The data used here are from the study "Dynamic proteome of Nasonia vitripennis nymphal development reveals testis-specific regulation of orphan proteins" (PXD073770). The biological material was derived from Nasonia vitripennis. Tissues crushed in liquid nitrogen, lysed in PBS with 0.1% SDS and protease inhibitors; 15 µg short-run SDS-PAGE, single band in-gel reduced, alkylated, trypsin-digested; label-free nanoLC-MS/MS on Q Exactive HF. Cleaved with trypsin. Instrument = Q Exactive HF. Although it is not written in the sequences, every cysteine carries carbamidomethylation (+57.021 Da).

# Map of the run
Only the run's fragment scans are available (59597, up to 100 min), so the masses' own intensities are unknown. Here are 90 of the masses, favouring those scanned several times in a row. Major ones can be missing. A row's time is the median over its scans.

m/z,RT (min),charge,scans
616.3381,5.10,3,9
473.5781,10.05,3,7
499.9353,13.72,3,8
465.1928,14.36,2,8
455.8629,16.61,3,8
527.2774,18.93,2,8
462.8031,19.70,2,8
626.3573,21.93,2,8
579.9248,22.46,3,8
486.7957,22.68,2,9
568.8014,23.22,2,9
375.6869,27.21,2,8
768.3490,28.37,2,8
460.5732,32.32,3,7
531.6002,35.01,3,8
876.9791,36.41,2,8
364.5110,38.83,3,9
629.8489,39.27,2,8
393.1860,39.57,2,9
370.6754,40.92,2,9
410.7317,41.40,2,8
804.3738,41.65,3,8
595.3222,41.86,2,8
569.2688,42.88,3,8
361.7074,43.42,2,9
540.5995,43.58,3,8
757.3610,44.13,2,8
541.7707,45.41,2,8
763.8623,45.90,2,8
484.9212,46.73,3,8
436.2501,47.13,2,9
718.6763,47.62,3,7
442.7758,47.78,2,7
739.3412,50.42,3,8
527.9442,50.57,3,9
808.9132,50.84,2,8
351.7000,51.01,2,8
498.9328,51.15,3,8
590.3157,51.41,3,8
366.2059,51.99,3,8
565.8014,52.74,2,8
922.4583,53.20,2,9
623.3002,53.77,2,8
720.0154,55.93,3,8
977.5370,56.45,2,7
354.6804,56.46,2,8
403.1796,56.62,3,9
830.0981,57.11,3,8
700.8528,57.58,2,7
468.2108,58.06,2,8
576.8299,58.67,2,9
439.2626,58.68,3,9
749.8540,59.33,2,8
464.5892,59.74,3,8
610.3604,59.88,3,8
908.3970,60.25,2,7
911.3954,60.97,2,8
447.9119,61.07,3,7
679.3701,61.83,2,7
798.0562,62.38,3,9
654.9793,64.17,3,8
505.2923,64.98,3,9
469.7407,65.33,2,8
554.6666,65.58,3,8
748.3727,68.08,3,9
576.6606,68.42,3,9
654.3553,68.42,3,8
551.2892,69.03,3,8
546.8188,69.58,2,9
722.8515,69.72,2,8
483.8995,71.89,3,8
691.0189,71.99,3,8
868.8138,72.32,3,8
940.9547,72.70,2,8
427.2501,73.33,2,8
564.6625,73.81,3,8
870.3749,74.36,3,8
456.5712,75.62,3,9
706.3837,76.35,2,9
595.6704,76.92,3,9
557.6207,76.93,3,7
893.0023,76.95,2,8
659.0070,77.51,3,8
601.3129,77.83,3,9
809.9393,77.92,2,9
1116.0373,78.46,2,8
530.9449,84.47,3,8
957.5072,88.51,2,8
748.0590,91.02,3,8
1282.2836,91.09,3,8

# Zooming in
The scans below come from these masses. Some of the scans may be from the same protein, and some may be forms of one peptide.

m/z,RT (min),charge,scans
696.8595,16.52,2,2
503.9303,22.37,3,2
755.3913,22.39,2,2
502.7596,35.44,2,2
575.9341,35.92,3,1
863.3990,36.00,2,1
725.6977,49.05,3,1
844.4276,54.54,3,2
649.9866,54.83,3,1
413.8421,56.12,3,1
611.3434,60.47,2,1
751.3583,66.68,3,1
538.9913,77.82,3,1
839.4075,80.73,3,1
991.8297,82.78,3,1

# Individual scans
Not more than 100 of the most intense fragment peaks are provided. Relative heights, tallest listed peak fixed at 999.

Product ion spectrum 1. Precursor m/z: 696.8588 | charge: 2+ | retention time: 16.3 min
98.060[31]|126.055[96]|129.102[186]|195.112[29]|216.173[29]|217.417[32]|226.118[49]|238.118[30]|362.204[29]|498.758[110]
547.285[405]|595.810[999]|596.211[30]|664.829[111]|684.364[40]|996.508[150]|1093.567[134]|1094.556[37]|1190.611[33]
Call: TTPPPQSPGPATNK, high, 90%
Source protein: LsmAD domain-containing protein (A0A7M7QW75)
What each peak is:
y3	362.20
y7	684.36
y10	996.51
y10 2+	498.76
y11	1093.57
y11 2+	547.29
y12	1190.61
y12 2+	595.81
y1-H2O	129.10
int(PP)	195.11
int(PQ)	226.12

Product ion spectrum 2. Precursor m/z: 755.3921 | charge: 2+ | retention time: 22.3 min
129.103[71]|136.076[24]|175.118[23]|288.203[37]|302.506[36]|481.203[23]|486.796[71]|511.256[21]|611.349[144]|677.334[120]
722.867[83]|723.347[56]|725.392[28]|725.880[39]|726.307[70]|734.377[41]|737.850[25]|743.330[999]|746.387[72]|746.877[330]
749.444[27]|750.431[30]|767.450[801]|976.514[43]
Call: NREEVDPRPELR, high, 90%
Source protein: LsmAD domain-containing protein (A0A7M7QW75)
What each peak is:
y1	175.12
y2	288.20
y6	767.45
b6	743.33
y6-H2O	749.44
y6-NH3	750.43
b6-NH3	726.31
parent-H2O 2+	746.39
parent-NH3 2+	746.88

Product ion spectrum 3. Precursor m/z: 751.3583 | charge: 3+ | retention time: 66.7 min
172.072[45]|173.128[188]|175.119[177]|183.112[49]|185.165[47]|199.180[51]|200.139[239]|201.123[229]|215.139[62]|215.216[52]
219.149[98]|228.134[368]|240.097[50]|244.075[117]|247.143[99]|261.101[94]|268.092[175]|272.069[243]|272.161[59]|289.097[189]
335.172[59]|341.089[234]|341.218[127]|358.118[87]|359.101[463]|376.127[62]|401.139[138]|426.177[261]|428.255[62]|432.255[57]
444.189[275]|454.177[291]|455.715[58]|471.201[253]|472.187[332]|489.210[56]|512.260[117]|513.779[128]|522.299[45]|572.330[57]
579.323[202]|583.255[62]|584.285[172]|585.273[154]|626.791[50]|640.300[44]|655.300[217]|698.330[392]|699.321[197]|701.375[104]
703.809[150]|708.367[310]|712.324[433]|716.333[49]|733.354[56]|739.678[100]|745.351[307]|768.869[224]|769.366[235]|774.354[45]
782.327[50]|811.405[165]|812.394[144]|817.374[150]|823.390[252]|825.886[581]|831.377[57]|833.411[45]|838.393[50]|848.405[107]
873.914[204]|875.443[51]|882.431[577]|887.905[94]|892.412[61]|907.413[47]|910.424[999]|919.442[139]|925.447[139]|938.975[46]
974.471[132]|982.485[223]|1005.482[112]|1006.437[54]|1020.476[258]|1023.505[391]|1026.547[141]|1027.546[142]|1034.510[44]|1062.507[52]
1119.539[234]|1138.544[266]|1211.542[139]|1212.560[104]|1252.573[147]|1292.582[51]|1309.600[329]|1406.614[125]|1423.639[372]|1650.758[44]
Call: QCSIININGNDISDEFREK, very high, 99%
Source protein: LanC-like protein 2 (100121604, A0A7M7QI49)
What each peak is:
y3	432.26
y4	579.32
y5	708.37
y6	823.39
y7	910.42
y7 2+	455.72
y8	1023.51
y8 2+	512.26
y9	1138.54
y10	1252.57
y10 2+	626.79
y11	1309.60
y11 2+	655.30
y12	1423.64
y12 2+	712.32
y13 2+	768.87
y14	1650.76
y14 2+	825.89
y15 2+	882.43
y16 2+	938.98
y17 2+	982.49
y18 2+	1062.51
b2	289.10
b3	376.13
b4	489.21
b6	716.33
y7-H2O	892.41
y11-NH3	1292.58
y12-NH3	1406.61
y12-NH3 2+	703.81
y14-NH3 2+	817.37
y15-NH3 2+	873.91
b2-NH3	272.07
b3-H2O	358.12
b3-NH3	359.10
b4-H2O	471.20
b4-NH3	472.19
b5-H2O	584.29
b5-NH3	585.27
b6-H2O	698.33
b7-H2O	811.41
b7-NH3	812.39
b8-H2O	925.45
b11-H2O	1211.54
a2	261.10
parent-H2O 3+	745.35
int(NG)	172.07
int(SI-CO)	173.13
int(SI-H2O)	183.11
int(IN-CO)	200.14
int(SI)	201.12
int(IN)	228.13
int(IIN)	341.22
int(NGND)	401.14
y13 2+ 13C	769.37

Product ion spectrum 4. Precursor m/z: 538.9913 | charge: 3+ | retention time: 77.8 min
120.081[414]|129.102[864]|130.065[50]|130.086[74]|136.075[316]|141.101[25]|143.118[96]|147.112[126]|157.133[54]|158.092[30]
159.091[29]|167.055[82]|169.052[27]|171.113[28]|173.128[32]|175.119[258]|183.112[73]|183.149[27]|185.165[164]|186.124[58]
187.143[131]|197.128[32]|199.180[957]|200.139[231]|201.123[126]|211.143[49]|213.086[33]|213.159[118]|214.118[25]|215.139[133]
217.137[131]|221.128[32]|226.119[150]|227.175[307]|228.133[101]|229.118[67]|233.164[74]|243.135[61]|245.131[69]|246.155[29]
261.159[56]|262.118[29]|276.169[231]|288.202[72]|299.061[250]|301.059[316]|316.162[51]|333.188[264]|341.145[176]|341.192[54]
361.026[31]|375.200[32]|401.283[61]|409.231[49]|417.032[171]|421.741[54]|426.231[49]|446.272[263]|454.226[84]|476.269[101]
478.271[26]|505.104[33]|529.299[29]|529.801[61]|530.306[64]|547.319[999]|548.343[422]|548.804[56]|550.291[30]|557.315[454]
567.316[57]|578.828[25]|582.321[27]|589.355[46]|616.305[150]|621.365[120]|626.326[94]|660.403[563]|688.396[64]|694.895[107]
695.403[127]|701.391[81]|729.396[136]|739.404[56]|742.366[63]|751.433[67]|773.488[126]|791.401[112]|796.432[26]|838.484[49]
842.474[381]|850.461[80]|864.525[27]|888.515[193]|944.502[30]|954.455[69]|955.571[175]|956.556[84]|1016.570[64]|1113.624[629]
Call: LIFKPQDIITLSAR, very high, 99%
Source protein: LsmAD domain-containing protein (A0A7M7QW75)
What each peak is:
y1	175.12
y2	246.16
y3	333.19
y4	446.27
y5	547.32
y6	660.40
y7	773.49
y8	888.52
y9	1016.57
y10	1113.62
y10 2+	557.32
y11 2+	621.37
y12 2+	694.90
y13 2+	751.43
b2	227.18
b7	842.47
b7 2+	421.74
y1-NH3	158.09
y3-NH3	316.16
y10-NH3 2+	548.80
a2	199.18
int(LS-CO)	173.13
int(LS-H2O)	183.11
int(IT-CO)	187.14
int(IT-H2O)	197.13
int(LS)	201.12
int(IT)	215.14
int(PQ)	226.12
int(DI)	229.12
int(IF-CO)	233.16
int(IF)	261.16
int(FK)	276.17
int(PQD)	341.15
int(PQDI)	454.23
int(PQDII)	567.32
immonium F	120.08
y12 2+ 13C	695.40

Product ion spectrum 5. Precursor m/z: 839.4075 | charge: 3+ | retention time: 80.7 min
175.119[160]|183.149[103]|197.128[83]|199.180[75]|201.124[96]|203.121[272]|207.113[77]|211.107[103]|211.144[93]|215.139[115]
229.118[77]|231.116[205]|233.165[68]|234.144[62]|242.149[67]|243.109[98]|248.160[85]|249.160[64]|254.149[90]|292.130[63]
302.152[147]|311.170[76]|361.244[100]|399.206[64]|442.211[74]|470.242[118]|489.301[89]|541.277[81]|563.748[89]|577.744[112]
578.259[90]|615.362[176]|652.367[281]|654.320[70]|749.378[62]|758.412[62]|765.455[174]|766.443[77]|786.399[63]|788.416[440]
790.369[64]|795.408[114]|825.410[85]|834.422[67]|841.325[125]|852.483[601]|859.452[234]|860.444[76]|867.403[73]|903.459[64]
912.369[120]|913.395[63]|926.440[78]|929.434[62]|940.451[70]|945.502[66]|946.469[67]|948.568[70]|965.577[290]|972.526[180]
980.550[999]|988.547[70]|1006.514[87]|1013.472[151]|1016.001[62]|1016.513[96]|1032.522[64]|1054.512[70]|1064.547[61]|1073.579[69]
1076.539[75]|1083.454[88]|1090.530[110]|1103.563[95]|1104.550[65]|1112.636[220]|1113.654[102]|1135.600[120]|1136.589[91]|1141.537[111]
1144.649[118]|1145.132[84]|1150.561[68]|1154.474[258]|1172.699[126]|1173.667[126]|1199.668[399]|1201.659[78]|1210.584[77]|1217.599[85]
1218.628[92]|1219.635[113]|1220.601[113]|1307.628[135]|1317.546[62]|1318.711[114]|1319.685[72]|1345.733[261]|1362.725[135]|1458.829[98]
Call: GCGICHGVAGNAYSFLSLYQLTK, very high, 99%
Source protein: LanC-like protein 2 (100121604, A0A7M7QI49)
What each peak is:
y2	248.16
y3	361.24
y4	489.30
y5	652.37
y6	765.46
y7	852.48
y8	965.58
y9	1112.64
y10	1199.67
y11	1362.73
b9	912.37
b11	1083.45
b12	1154.47
b12 2+	577.74
b13	1317.55
int(AGN)	243.11
Probably co-isolated: MVAASVPPGHILPLYIAPLTNESK (3+, m/z 840.13): b2 231.12, y2 234.14, b3 302.15, y7 788.42, y8 859.45, y10 1135.60, y12 1345.73, y13 1458.83

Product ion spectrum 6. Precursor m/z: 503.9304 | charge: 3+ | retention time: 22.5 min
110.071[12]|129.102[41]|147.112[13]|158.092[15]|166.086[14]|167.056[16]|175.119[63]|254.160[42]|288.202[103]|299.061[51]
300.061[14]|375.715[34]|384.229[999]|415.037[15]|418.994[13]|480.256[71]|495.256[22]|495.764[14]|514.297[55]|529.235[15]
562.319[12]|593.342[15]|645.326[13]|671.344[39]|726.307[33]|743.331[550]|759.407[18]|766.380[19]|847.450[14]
The same neutral mass as scan 2, in a different charge state and at about the same time. The peaks in common include that scan's b6, y1 and y2.
Call: NREEVDPRPELR, high, 90%
Source protein: LsmAD domain-containing protein (A0A7M7QW75)
What each peak is:
y1	175.12
y2	288.20
y4	514.30
y6 2+	384.23
b4	529.24
b6	743.33
y1-NH3	158.09
y6-NH3 2+	375.72
b6-NH3	726.31
int(PR)	254.16
int(PRPE)	480.26
int(PRPEL)	593.34

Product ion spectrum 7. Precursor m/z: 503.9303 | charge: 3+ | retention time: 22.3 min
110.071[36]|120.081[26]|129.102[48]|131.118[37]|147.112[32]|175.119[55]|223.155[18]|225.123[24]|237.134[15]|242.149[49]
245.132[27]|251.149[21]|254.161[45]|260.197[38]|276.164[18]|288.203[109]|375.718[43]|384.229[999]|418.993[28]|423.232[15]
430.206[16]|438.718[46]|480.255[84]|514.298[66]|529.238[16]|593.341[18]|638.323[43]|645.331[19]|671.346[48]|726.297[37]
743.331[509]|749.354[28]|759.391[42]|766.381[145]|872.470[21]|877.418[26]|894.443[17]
The same precursor as scan 6 and at about the same time. Recurring here: scan 6's b4, b6, y1, y2, y4 and y6 2+.
Call: NREEVDPRPELR, high, 90%
Source protein: LsmAD domain-containing protein (A0A7M7QW75)
What each peak is:
y1	175.12
y2	288.20
y4	514.30
y6 2+	384.23
b4	529.24
b6	743.33
y6-NH3 2+	375.72
int(PR)	254.16
int(PRPE)	480.26
int(PRPEL)	593.34

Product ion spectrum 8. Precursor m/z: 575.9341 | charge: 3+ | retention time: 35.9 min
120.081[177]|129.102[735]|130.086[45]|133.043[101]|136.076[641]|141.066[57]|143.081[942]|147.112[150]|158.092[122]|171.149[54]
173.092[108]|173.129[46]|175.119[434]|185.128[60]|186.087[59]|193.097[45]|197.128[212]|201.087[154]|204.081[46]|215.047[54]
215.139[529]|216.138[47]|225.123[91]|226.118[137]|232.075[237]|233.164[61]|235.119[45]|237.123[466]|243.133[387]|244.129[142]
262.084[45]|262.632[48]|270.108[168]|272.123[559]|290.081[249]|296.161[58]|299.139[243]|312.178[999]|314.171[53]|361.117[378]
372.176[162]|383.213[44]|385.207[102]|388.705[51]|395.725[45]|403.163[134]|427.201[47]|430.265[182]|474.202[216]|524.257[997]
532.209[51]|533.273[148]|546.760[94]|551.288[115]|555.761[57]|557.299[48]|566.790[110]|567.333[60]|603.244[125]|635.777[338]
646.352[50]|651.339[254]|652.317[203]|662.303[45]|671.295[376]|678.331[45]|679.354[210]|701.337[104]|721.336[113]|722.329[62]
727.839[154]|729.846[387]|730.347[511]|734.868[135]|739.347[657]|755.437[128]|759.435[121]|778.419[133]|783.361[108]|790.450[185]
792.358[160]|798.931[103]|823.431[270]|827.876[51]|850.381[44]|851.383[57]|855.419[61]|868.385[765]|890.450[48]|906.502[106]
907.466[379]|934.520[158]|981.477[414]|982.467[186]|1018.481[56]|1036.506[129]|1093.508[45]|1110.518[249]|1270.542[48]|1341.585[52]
Call: AAEIACEIESQPDHR, very high, 99%
Source protein: LsmAD domain-containing protein (A0A7M7QW75)
What each peak is:
y1	175.12
y2	312.18
y3	427.20
y4	524.26
y4 2+	262.63
y5	652.32
y6	739.35
y7	868.39
y8	981.48
y9	1110.52
y9 2+	555.76
y10	1270.54
y10 2+	635.78
y11	1341.59
y11 2+	671.30
y12 2+	727.84
y13 2+	792.36
y14 2+	827.88
b2	143.08
b3	272.12
b4	385.21
y1-NH3	158.09
y6-H2O	721.34
y7-H2O	850.38
y9-H2O 2+	546.76
a3	244.13
int(AE-CO)	173.09
int(IA)	185.13
int(AE)	201.09
int(AC-CO)	204.08
int(EI-CO)	215.14
int(EI-H2O)	225.12
int(QP)	226.12
int(AC)	232.08
int(EI)	243.13
int(CE-CO)	262.08
int(CE)	290.08
int(AEI-H2O)	296.16
int(AEI)	314.17
int(ACE)	361.12
int(EIE)	372.18
int(CEI)	403.16
int(EIAC)	474.20
int(CEIE)	532.21
immonium C(cam)	133.04

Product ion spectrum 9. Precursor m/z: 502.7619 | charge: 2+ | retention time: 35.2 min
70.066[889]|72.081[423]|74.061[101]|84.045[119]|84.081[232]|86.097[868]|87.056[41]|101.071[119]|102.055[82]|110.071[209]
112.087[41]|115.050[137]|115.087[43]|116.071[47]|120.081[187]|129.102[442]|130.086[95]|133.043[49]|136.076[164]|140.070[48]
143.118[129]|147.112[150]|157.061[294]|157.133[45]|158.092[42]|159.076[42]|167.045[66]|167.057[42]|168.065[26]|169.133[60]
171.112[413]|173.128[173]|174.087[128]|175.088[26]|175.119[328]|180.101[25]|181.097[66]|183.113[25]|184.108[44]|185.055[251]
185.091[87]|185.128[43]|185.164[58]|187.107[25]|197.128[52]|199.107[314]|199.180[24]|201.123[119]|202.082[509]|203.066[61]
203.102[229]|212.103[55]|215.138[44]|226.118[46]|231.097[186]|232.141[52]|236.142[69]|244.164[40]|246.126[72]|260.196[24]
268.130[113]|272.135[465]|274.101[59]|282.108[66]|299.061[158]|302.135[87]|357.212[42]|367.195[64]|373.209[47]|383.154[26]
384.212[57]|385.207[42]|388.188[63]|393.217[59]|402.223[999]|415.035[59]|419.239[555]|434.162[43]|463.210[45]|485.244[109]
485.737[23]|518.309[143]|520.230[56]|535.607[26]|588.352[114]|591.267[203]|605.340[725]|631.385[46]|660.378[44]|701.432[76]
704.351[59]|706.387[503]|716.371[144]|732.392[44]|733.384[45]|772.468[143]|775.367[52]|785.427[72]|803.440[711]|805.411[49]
Call: SNPTSVPFR, very high, 99%
Source protein: LsmAD domain-containing protein (A0A7M7QW75)
What each peak is:
y1	175.12
y3	419.24
y4	518.31
y5	605.34
y6	706.39
y7	803.44
y7 2+	402.22
b2	202.08
y1-NH3	158.09
y7-H2O	785.43
y7-H2O 2+	393.22
b2-NH3	185.06
b3-NH3	282.11
b4-NH3	383.15
a2	174.09
int(VP-CO)	169.13
int(PT-CO)	171.11
int(PT-H2O)	181.10
int(NP-CO)	184.11
int(SV)	187.11
int(VP)	197.13
int(PT)	199.11
int(NP)	212.10
int(PTSV)	385.21
immonium P	70.07
immonium V	72.08
immonium T	74.06
immonium N	87.06
immonium R-NH3	112.09
immonium F	120.08
a2 13C	175.09

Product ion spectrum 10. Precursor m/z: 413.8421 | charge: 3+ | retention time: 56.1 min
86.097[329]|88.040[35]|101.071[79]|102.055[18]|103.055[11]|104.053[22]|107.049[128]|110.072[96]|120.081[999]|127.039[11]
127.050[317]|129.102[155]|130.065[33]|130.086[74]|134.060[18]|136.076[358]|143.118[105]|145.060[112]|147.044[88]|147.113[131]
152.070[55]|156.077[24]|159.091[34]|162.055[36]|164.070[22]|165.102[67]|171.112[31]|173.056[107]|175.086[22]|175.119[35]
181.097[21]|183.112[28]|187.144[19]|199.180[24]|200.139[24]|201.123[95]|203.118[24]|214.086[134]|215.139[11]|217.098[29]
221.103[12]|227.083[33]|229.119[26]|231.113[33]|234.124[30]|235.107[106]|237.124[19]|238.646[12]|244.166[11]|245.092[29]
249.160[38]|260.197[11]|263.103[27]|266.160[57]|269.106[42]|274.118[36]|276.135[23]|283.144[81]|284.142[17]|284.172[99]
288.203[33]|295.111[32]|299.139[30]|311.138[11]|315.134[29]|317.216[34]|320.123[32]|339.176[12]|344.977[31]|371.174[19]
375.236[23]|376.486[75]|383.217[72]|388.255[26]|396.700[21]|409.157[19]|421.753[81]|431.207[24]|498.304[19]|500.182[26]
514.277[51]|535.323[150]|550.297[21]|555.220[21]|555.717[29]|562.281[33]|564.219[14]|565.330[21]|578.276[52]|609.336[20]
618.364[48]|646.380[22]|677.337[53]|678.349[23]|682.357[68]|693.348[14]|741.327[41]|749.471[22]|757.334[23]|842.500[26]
Call: no reliable match

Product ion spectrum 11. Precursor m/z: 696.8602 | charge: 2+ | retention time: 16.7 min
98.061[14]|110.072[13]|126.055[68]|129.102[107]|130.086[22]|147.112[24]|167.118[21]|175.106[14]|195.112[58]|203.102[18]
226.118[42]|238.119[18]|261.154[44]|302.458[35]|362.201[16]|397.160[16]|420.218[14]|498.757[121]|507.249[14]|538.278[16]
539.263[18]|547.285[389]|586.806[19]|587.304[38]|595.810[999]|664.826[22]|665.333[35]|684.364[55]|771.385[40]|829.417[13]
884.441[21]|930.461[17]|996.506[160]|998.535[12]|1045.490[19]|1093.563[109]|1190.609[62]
Same precursor as scan 1 and at about the same time. The peaks in common include scan 1's y3, y7, y10, y10 2+, y11, y11 2+, y12 and y12 2+.
Call: TTPPPQSPGPATNK, very high, 99%
Source protein: LsmAD domain-containing protein (A0A7M7QW75)
What each peak is:
y1	147.11
y2	261.15
y3	362.20
y6	587.30
y7	684.36
y8	771.39
y10	996.51
y10 2+	498.76
y11	1093.56
y11 2+	547.29
y12	1190.61
y12 2+	595.81
b2	203.10
y1-H2O	129.10
y1-NH3	130.09
y11-H2O 2+	538.28
y12-H2O 2+	586.81
a2	175.11
int(PP-CO)	167.12
int(PP)	195.11
int(PQ)	226.12

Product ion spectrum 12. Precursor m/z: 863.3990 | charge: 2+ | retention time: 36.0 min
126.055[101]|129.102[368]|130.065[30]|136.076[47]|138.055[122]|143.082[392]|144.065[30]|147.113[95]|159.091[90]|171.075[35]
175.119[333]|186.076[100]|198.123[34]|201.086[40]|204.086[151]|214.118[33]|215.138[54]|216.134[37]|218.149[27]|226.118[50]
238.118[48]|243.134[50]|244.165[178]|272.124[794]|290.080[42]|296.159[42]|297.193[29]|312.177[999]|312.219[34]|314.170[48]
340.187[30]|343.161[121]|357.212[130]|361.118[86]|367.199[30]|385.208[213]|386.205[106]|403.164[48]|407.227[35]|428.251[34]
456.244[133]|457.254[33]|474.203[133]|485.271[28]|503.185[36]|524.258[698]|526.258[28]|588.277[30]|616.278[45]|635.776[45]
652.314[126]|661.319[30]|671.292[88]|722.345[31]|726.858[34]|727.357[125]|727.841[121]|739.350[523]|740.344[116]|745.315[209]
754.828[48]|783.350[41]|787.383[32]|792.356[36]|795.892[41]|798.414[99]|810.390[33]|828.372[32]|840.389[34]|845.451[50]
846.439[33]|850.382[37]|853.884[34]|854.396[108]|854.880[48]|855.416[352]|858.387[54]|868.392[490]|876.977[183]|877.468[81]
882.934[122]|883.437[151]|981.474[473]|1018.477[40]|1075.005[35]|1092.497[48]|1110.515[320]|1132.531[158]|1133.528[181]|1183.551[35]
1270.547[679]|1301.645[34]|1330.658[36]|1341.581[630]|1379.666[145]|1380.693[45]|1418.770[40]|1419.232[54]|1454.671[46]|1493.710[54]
Same neutral mass as scan 8, at another charge and at about the same time. Recurring here: scan 8's y8, y9, y10, y10 2+, y11, y11 2+, y12 2+ and y13 2+.
Call: AAEIACEIESQPDHR, very high, 99%
Source protein: LsmAD domain-containing protein (A0A7M7QW75)
What each peak is:
y1	175.12
y2	312.18
y4	524.26
y5	652.31
y6	739.35
y7	868.39
y8	981.47
y9	1110.52
y10	1270.55
y10 2+	635.78
y11	1341.58
y11 2+	671.29
y12	1454.67
y12 2+	727.84
y13 2+	792.36
b2	143.08
b3	272.12
b4	385.21
b5	456.24
b6	616.28
b7	745.32
y7-H2O	850.38
y9-H2O	1092.50
y13-H2O 2+	783.35
b4-H2O	367.20
b8-H2O	840.39
a4	357.21
a5	428.25
a6	588.28
parent-H2O 2+	854.40
parent-NH3 2+	854.88
int(QP-CO)	198.12
int(AE)	201.09
int(EI-CO)	215.14
int(QP)	226.12
int(EI)	243.13
int(CE)	290.08
int(AEI-H2O)	296.16
int(AEI)	314.17
int(ACE)	361.12
int(CEI)	403.16
int(EIAC)	474.20

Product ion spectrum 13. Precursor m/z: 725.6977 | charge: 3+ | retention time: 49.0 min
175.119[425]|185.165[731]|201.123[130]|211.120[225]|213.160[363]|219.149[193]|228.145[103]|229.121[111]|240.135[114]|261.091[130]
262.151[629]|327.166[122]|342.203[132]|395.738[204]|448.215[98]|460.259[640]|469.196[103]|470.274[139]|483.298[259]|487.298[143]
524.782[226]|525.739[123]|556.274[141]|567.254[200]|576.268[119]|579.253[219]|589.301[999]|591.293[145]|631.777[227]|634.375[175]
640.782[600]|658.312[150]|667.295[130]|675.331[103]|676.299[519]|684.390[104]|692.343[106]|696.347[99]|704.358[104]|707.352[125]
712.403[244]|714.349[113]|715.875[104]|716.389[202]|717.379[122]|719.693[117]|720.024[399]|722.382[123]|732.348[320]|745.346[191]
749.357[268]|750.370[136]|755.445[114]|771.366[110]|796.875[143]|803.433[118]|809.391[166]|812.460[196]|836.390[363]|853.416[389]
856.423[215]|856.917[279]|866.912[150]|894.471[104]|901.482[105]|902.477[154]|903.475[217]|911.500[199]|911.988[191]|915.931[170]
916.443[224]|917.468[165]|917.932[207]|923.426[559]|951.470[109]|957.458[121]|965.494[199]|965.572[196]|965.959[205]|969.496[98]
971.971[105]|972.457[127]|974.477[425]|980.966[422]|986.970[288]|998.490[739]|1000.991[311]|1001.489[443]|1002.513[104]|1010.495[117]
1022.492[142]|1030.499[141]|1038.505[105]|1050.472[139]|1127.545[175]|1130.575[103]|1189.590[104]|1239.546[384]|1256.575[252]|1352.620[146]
Call: ARLELENGDEEERFAAVAR, very high, 99%
Source protein: LsmAD domain-containing protein (A0A7M7QW75)
What each peak is:
y1	175.12
y5	487.30
y6	634.38
y7 2+	395.74
y8 2+	460.26
y9 2+	524.78
y10 2+	589.30
y12 2+	675.33
y13 2+	732.35
y14 2+	796.88
y15 2+	853.42
y16 2+	917.93
y17 2+	974.48
b2	228.15
b4	470.27
b6	712.40
b9	998.49
b10	1127.55
b11	1256.58
b13 2+	771.37
b16 2+	915.93
b18 2+	1000.99
y8-NH3	902.48
y17-NH3 2+	965.96
b2-NH3	211.12
b11-NH3	1239.55
b14-NH3 2+	836.39
parent-H2O 3+	719.69
parent-NH3 3+	720.02
b18 2+ 13C	1001.49
Probably co-isolated: IVEVDKHIGCVSSGLMADSR (3+, m/z 725.03): b2 213.16, y2 262.15, b3 342.20, y4 448.22, y5 579.25, b6 684.39, y6 692.34, y7 749.36, y9 923.43, y10 1022.49

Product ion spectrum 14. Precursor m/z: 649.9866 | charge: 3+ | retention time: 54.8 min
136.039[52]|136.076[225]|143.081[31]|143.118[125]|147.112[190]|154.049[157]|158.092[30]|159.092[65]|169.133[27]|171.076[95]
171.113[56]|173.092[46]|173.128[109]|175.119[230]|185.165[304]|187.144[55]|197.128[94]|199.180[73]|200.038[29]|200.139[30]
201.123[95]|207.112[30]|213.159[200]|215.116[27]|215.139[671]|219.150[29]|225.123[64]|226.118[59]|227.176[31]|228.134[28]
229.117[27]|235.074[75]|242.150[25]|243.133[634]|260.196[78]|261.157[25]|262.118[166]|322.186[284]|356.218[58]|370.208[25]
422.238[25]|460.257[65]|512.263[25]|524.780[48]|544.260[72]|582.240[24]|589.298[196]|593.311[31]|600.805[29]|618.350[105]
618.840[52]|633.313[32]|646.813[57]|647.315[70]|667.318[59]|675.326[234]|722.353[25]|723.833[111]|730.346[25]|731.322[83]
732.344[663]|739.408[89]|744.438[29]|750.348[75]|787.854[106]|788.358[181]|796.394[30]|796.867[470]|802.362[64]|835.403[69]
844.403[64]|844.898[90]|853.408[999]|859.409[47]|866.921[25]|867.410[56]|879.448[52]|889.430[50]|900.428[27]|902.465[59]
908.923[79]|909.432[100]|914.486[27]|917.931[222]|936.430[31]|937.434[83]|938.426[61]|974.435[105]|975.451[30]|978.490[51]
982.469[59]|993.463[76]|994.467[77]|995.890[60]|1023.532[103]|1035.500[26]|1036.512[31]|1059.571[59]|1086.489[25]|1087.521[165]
Relative to scan 13, this peptide measures about 227.13 Da lighter. Recurring here: that scan's y8 2+, y9 2+, y10 2+, y12 2+, y13 2+, y14 2+, y15 2+ and y16 2+. Shifted by that mass, divided by the ion's charge: scan 13's b4 to 243.13 (b2 here), b16 2+ to 802.36 (b14 2+ here).
Call: LELENGDEEERFAAVAR, very high, 99%
Source protein: LsmAD domain-containing protein (A0A7M7QW75)
What each peak is:
y1	175.12
y8 2+	460.26
y9 2+	524.78
y10 2+	589.30
y11 2+	646.81
y12 2+	675.33
y13 2+	732.34
y14 2+	796.87
y15 2+	853.41
y16 2+	917.93
b2	243.13
b3	356.22
b12 2+	731.32
b14 2+	802.36
y1-NH3	158.09
y13-NH3 2+	723.83
y14-H2O 2+	787.85
y14-NH3 2+	788.36
y15-H2O 2+	844.40
y15-NH3 2+	844.90
y16-H2O 2+	908.92
b2-H2O	225.12
a2	215.14
int(AA)	143.08
int(AV-CO)	143.12
int(AV)	171.11
int(AAV)	242.15
y11 2+ 13C	647.32
y16-H2O 2+ 13C	909.43

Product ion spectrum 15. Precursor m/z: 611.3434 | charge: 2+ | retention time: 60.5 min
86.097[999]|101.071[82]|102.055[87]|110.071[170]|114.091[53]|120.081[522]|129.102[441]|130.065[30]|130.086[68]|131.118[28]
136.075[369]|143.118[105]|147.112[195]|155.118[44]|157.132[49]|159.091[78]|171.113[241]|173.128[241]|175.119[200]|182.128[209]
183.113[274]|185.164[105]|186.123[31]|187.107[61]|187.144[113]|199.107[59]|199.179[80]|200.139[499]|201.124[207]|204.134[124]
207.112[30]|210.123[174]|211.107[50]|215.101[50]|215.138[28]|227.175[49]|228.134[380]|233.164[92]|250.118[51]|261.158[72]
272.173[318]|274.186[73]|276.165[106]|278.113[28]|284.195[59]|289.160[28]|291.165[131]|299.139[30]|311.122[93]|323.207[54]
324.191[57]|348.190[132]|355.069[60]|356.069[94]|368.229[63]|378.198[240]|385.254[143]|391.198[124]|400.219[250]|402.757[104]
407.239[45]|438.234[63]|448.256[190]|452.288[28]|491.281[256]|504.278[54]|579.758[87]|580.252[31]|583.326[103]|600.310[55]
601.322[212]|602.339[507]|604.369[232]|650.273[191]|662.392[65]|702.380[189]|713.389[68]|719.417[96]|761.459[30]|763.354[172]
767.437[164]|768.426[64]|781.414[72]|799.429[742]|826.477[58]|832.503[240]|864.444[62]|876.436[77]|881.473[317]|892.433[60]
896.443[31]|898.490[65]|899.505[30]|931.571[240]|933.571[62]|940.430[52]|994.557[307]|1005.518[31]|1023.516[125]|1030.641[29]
Call: QVINYILSSGK, very high, 99%
Source protein: LanC-like protein 2 (100121604, A0A7M7QI49)
What each peak is:
y1	147.11
y2	204.13
y3	291.17
y4	378.20
y5	491.28
y6	604.37
y7	767.44
y8	881.47
y9	994.56
b2	228.13
y1-H2O	129.10
y1-NH3	130.09
y2-H2O	186.12
y2-NH3	187.11
y8-NH3	864.44
b2-H2O	210.12
b2-NH3	211.11
b3-H2O	323.21
b3-NH3	324.19
b4-NH3	438.23
b5-H2O	600.31
b7-H2O	826.48
a1	101.07
a2	200.14
parent-H2O 2+	602.34
int(INY)	391.20
int(INYI)	504.28
immonium L/I	86.10
immonium Y	136.08
Probably co-isolated: VAIIQHGLVVPTSEPIR (3+, m/z 610.36): b2 171.11, y1 175.12, b3 284.20, y3 385.25, y6 702.38, b7 719.42, y7 799.43, b8 832.50, b9 931.57, b10 1030.64

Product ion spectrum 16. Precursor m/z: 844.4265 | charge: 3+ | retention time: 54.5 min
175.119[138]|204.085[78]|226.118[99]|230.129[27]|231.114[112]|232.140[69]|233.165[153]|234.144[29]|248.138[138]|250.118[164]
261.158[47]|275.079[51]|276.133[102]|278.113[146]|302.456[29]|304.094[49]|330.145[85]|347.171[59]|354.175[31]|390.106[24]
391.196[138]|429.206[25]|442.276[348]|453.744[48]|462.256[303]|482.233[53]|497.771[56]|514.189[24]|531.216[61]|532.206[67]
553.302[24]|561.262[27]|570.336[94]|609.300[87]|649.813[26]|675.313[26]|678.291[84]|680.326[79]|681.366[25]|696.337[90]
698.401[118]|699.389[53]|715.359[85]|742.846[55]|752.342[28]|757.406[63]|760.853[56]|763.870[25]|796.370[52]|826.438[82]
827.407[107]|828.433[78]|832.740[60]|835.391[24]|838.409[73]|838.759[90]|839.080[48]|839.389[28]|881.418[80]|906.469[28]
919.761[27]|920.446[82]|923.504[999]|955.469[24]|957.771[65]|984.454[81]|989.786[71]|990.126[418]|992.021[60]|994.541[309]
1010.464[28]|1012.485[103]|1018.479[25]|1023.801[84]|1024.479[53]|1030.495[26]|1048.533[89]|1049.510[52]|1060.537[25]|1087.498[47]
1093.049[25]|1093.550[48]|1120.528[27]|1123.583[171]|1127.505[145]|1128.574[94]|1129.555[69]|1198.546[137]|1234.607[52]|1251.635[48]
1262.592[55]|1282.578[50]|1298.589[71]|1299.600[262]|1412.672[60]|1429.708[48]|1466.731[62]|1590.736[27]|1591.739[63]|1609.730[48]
Call: QFASDFKLQTNQEAPQQQPLGR, very high, 99%
Source protein: LsmAD domain-containing protein (A0A7M7QW75)
What each peak is:
y1	175.12
y2	232.14
y4	442.28
y5	570.34
y8	923.50
y8 2+	462.26
y9	994.54
y9 2+	497.77
y10	1123.58
y11	1251.64
y13	1466.73
y17 2+	992.02
y19 2+	1093.05
y20 2+	1128.57
b2	276.13
b3	347.17
y5-NH3	553.30
y6-NH3	681.37
y8-NH3	906.47
y8-NH3 2+	453.74
y11-NH3	1234.61
b3-NH3	330.15
b5-H2O	531.22
b5-NH3	532.21
b6-H2O	678.29
b8-NH3	920.45
b12-NH3 2+	696.34
b13-NH3 2+	760.85
b14-H2O	1590.74
b14-NH3	1591.74
b14-NH3 2+	796.37
a2	248.14
int(PQ)	226.12
int(PQQ)	354.18
int(PQQQ)	482.23
y19 2+ 13C	1093.55
Probably co-isolated: NYLTADGQFAYQNGK (2+, m/z 845.39): b2 278.11, b3 391.20, y5 609.30, y7 827.41, y9 1012.49, y10 1127.51, y11 1198.55, y12 1299.60, y13 1412.67

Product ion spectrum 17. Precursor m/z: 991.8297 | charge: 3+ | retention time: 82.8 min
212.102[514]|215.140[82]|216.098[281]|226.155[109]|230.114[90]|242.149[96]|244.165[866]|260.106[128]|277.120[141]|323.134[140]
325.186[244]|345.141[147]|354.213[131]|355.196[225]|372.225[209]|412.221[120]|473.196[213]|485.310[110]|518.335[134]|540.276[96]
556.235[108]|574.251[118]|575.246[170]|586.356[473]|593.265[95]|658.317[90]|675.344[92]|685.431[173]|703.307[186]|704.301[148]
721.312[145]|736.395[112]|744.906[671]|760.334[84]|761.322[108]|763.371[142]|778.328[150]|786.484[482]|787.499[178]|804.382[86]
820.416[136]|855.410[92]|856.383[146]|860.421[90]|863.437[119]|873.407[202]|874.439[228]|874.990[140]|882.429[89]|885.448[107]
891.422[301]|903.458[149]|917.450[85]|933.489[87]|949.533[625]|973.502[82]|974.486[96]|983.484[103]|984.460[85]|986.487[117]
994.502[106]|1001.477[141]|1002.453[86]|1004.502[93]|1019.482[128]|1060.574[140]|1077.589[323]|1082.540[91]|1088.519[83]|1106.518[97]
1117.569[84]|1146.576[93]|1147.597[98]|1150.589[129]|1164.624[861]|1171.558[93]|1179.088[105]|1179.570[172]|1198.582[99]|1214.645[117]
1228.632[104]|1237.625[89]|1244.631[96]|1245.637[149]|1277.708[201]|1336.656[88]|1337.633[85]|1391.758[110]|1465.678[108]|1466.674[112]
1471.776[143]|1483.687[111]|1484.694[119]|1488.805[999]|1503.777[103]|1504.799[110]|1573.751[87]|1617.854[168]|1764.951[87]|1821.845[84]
Call: TNEQTFGIQSTFEPNLSQYTVTLQPK with an M+2 precursor, very high, 99%
Source protein: LsmAD domain-containing protein (A0A7M7QW75)
What each peak is:
y2	244.17
y3	372.23
y4	485.31
y5	586.36
y6	685.43
y7	786.48
y8	949.53
y9	1077.59
y10	1164.62
y11	1277.71
y12	1391.76
y13	1488.81
y13 2+	744.91
y14	1617.85
y16 2+	933.49
b2	216.10
b3	345.14
b4	473.20
b5	574.25
b6	721.31
b7	778.33
b8	891.42
b9	1019.48
b10	1106.52
b13	1483.69
y2-H2O	226.16
y3-H2O	354.21
y3-NH3	355.20
y9-NH3	1060.57
y10-NH3	1147.60
y13-NH3	1471.78
y13-NH3 2+	736.40
y15-NH3 2+	874.44
y20-NH3 2+	1117.57
b5-H2O	556.24
b6-H2O	703.31
b6-NH3	704.30
b7-H2O	760.33
b7-NH3	761.32
b8-H2O	873.41
b9-H2O	1001.48
b9-NH3	1002.45
b10-H2O	1088.52
b13-H2O	1465.68
int(PN)	212.10
int(TL)	215.14
int(QT)	230.11
int(IQ)	242.15
int(FE)	277.12
int(PNL)	325.19
int(PNLS)	412.22
int(PNLSQ)	540.28
b13-H2O 13C	1466.67
b13 13C	1484.69

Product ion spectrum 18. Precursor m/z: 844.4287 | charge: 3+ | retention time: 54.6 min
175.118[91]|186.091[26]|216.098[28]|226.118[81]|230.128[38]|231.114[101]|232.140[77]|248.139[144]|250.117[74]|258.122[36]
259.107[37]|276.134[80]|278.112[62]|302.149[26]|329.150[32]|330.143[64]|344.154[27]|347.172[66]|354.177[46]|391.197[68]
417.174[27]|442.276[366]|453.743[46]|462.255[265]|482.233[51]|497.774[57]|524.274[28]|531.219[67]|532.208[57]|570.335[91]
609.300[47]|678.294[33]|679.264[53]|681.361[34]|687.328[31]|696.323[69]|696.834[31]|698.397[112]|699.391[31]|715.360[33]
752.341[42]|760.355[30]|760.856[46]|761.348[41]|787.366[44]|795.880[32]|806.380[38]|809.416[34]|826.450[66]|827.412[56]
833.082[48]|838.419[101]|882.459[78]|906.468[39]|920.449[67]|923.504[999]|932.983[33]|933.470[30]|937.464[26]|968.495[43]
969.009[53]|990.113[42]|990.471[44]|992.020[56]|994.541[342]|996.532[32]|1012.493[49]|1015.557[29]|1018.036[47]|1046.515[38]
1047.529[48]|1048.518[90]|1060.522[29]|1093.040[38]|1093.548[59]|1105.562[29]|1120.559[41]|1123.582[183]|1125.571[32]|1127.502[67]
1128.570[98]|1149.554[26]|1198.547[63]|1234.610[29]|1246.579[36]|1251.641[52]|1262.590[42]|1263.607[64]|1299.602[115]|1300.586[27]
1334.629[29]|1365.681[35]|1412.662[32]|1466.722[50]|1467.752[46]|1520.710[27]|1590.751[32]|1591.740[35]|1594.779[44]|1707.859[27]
The same precursor as scan 16 and at about the same time. Recurring here: scan 16's y8 2+, y9, y9 2+, y10, y11, y13, y17 2+ and y20 2+.
Call: QFASDFKLQTNQEAPQQQPLGR, very high, 99%
Source protein: LsmAD domain-containing protein (A0A7M7QW75)
What each peak is:
y1	175.12
y2	232.14
y4	442.28
y5	570.34
y6	698.40
y7	826.45
y8	923.50
y8 2+	462.26
y9	994.54
y9 2+	497.77
y10	1123.58
y11	1251.64
y12	1365.68
y13	1466.72
y14	1594.78
y15	1707.86
y17 2+	992.02
y20 2+	1128.57
b2	276.13
b3	347.17
y6-NH3	681.36
y8-NH3 2+	453.74
y11-NH3	1234.61
b2-H2O	258.12
b2-NH3	259.11
b3-NH3	330.14
b4-NH3	417.17
b5-H2O	531.22
b5-NH3	532.21
b6-NH3	679.26
b7-H2O	806.38
b8-NH3	920.45
b9-H2O	1047.53
b10-NH3	1149.55
b11-NH3	1263.61
b13-NH3	1520.71
b13-H2O 2+	760.36
b13-NH3 2+	760.86
b14-H2O	1590.75
b14-NH3	1591.74
b14-H2O 2+	795.88
a2	248.14
parent-H2O 3+	838.42
int(TN)	216.10
int(PQ)	226.12
int(QTN)	344.15
int(PQQ)	354.18
int(PQQQ)	482.23
Probably co-isolated: NYLTADGQFAYQNGK (2+, m/z 845.39): b2 278.11, b3 391.20, y5 609.30, y10 1127.50, y11 1198.55, y12 1299.60

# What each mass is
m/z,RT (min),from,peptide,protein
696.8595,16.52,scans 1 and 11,TTPPPQSPGPATNK,LsmAD domain-containing protein (A0A7M7QW75)
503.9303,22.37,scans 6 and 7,NREEVDPRPELR,LsmAD domain-containing protein (A0A7M7QW75)
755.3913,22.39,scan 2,NREEVDPRPELR,LsmAD domain-containing protein (A0A7M7QW75)
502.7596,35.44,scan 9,SNPTSVPFR,LsmAD domain-containing protein (A0A7M7QW75)
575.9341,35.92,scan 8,AAEIACEIESQPDHR,LsmAD domain-containing protein (A0A7M7QW75)
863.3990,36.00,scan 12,AAEIACEIESQPDHR,LsmAD domain-containing protein (A0A7M7QW75)
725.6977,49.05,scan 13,ARLELENGDEEERFAAVAR,LsmAD domain-containing protein (A0A7M7QW75)
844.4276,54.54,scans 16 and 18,QFASDFKLQTNQEAPQQQPLGR,LsmAD domain-containing protein (A0A7M7QW75)
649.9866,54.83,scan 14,LELENGDEEERFAAVAR,LsmAD domain-containing protein (A0A7M7QW75)
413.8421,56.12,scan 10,unknown,-
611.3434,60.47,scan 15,QVINYILSSGK,LanC-like protein 2 (A0A7M7QI49)
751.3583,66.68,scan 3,QCSIININGNDISDEFREK,LanC-like protein 2 (A0A7M7QI49)
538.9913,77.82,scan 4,LIFKPQDIITLSAR,LsmAD domain-containing protein (A0A7M7QW75)
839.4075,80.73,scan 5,GCGICHGVAGNAYSFLSLYQLTK,LanC-like protein 2 (A0A7M7QI49)
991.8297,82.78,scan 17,TNEQTFGIQSTFEPNLSQYTVTLQPK with an M+2 precursor,LsmAD domain-containing protein (A0A7M7QW75)

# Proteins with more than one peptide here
- Scans 1, 2, 4, 6, 7, 8, 9, 11, 12, 13, 14, 16, 17 and 18: 9 peptides of LsmAD domain-containing protein (A0A7M7QW75). These scans cover residues 8-16, 97-110, 172-197, 209-242, 275-288 and 476-509 of its 913 residues.
- Scans 3, 5 and 15: 3 peptides of LanC-like protein 2 (100121604, A0A7M7QI49). These scans cover residues 64-82, 235-245 and 370-392 of its 451 residues.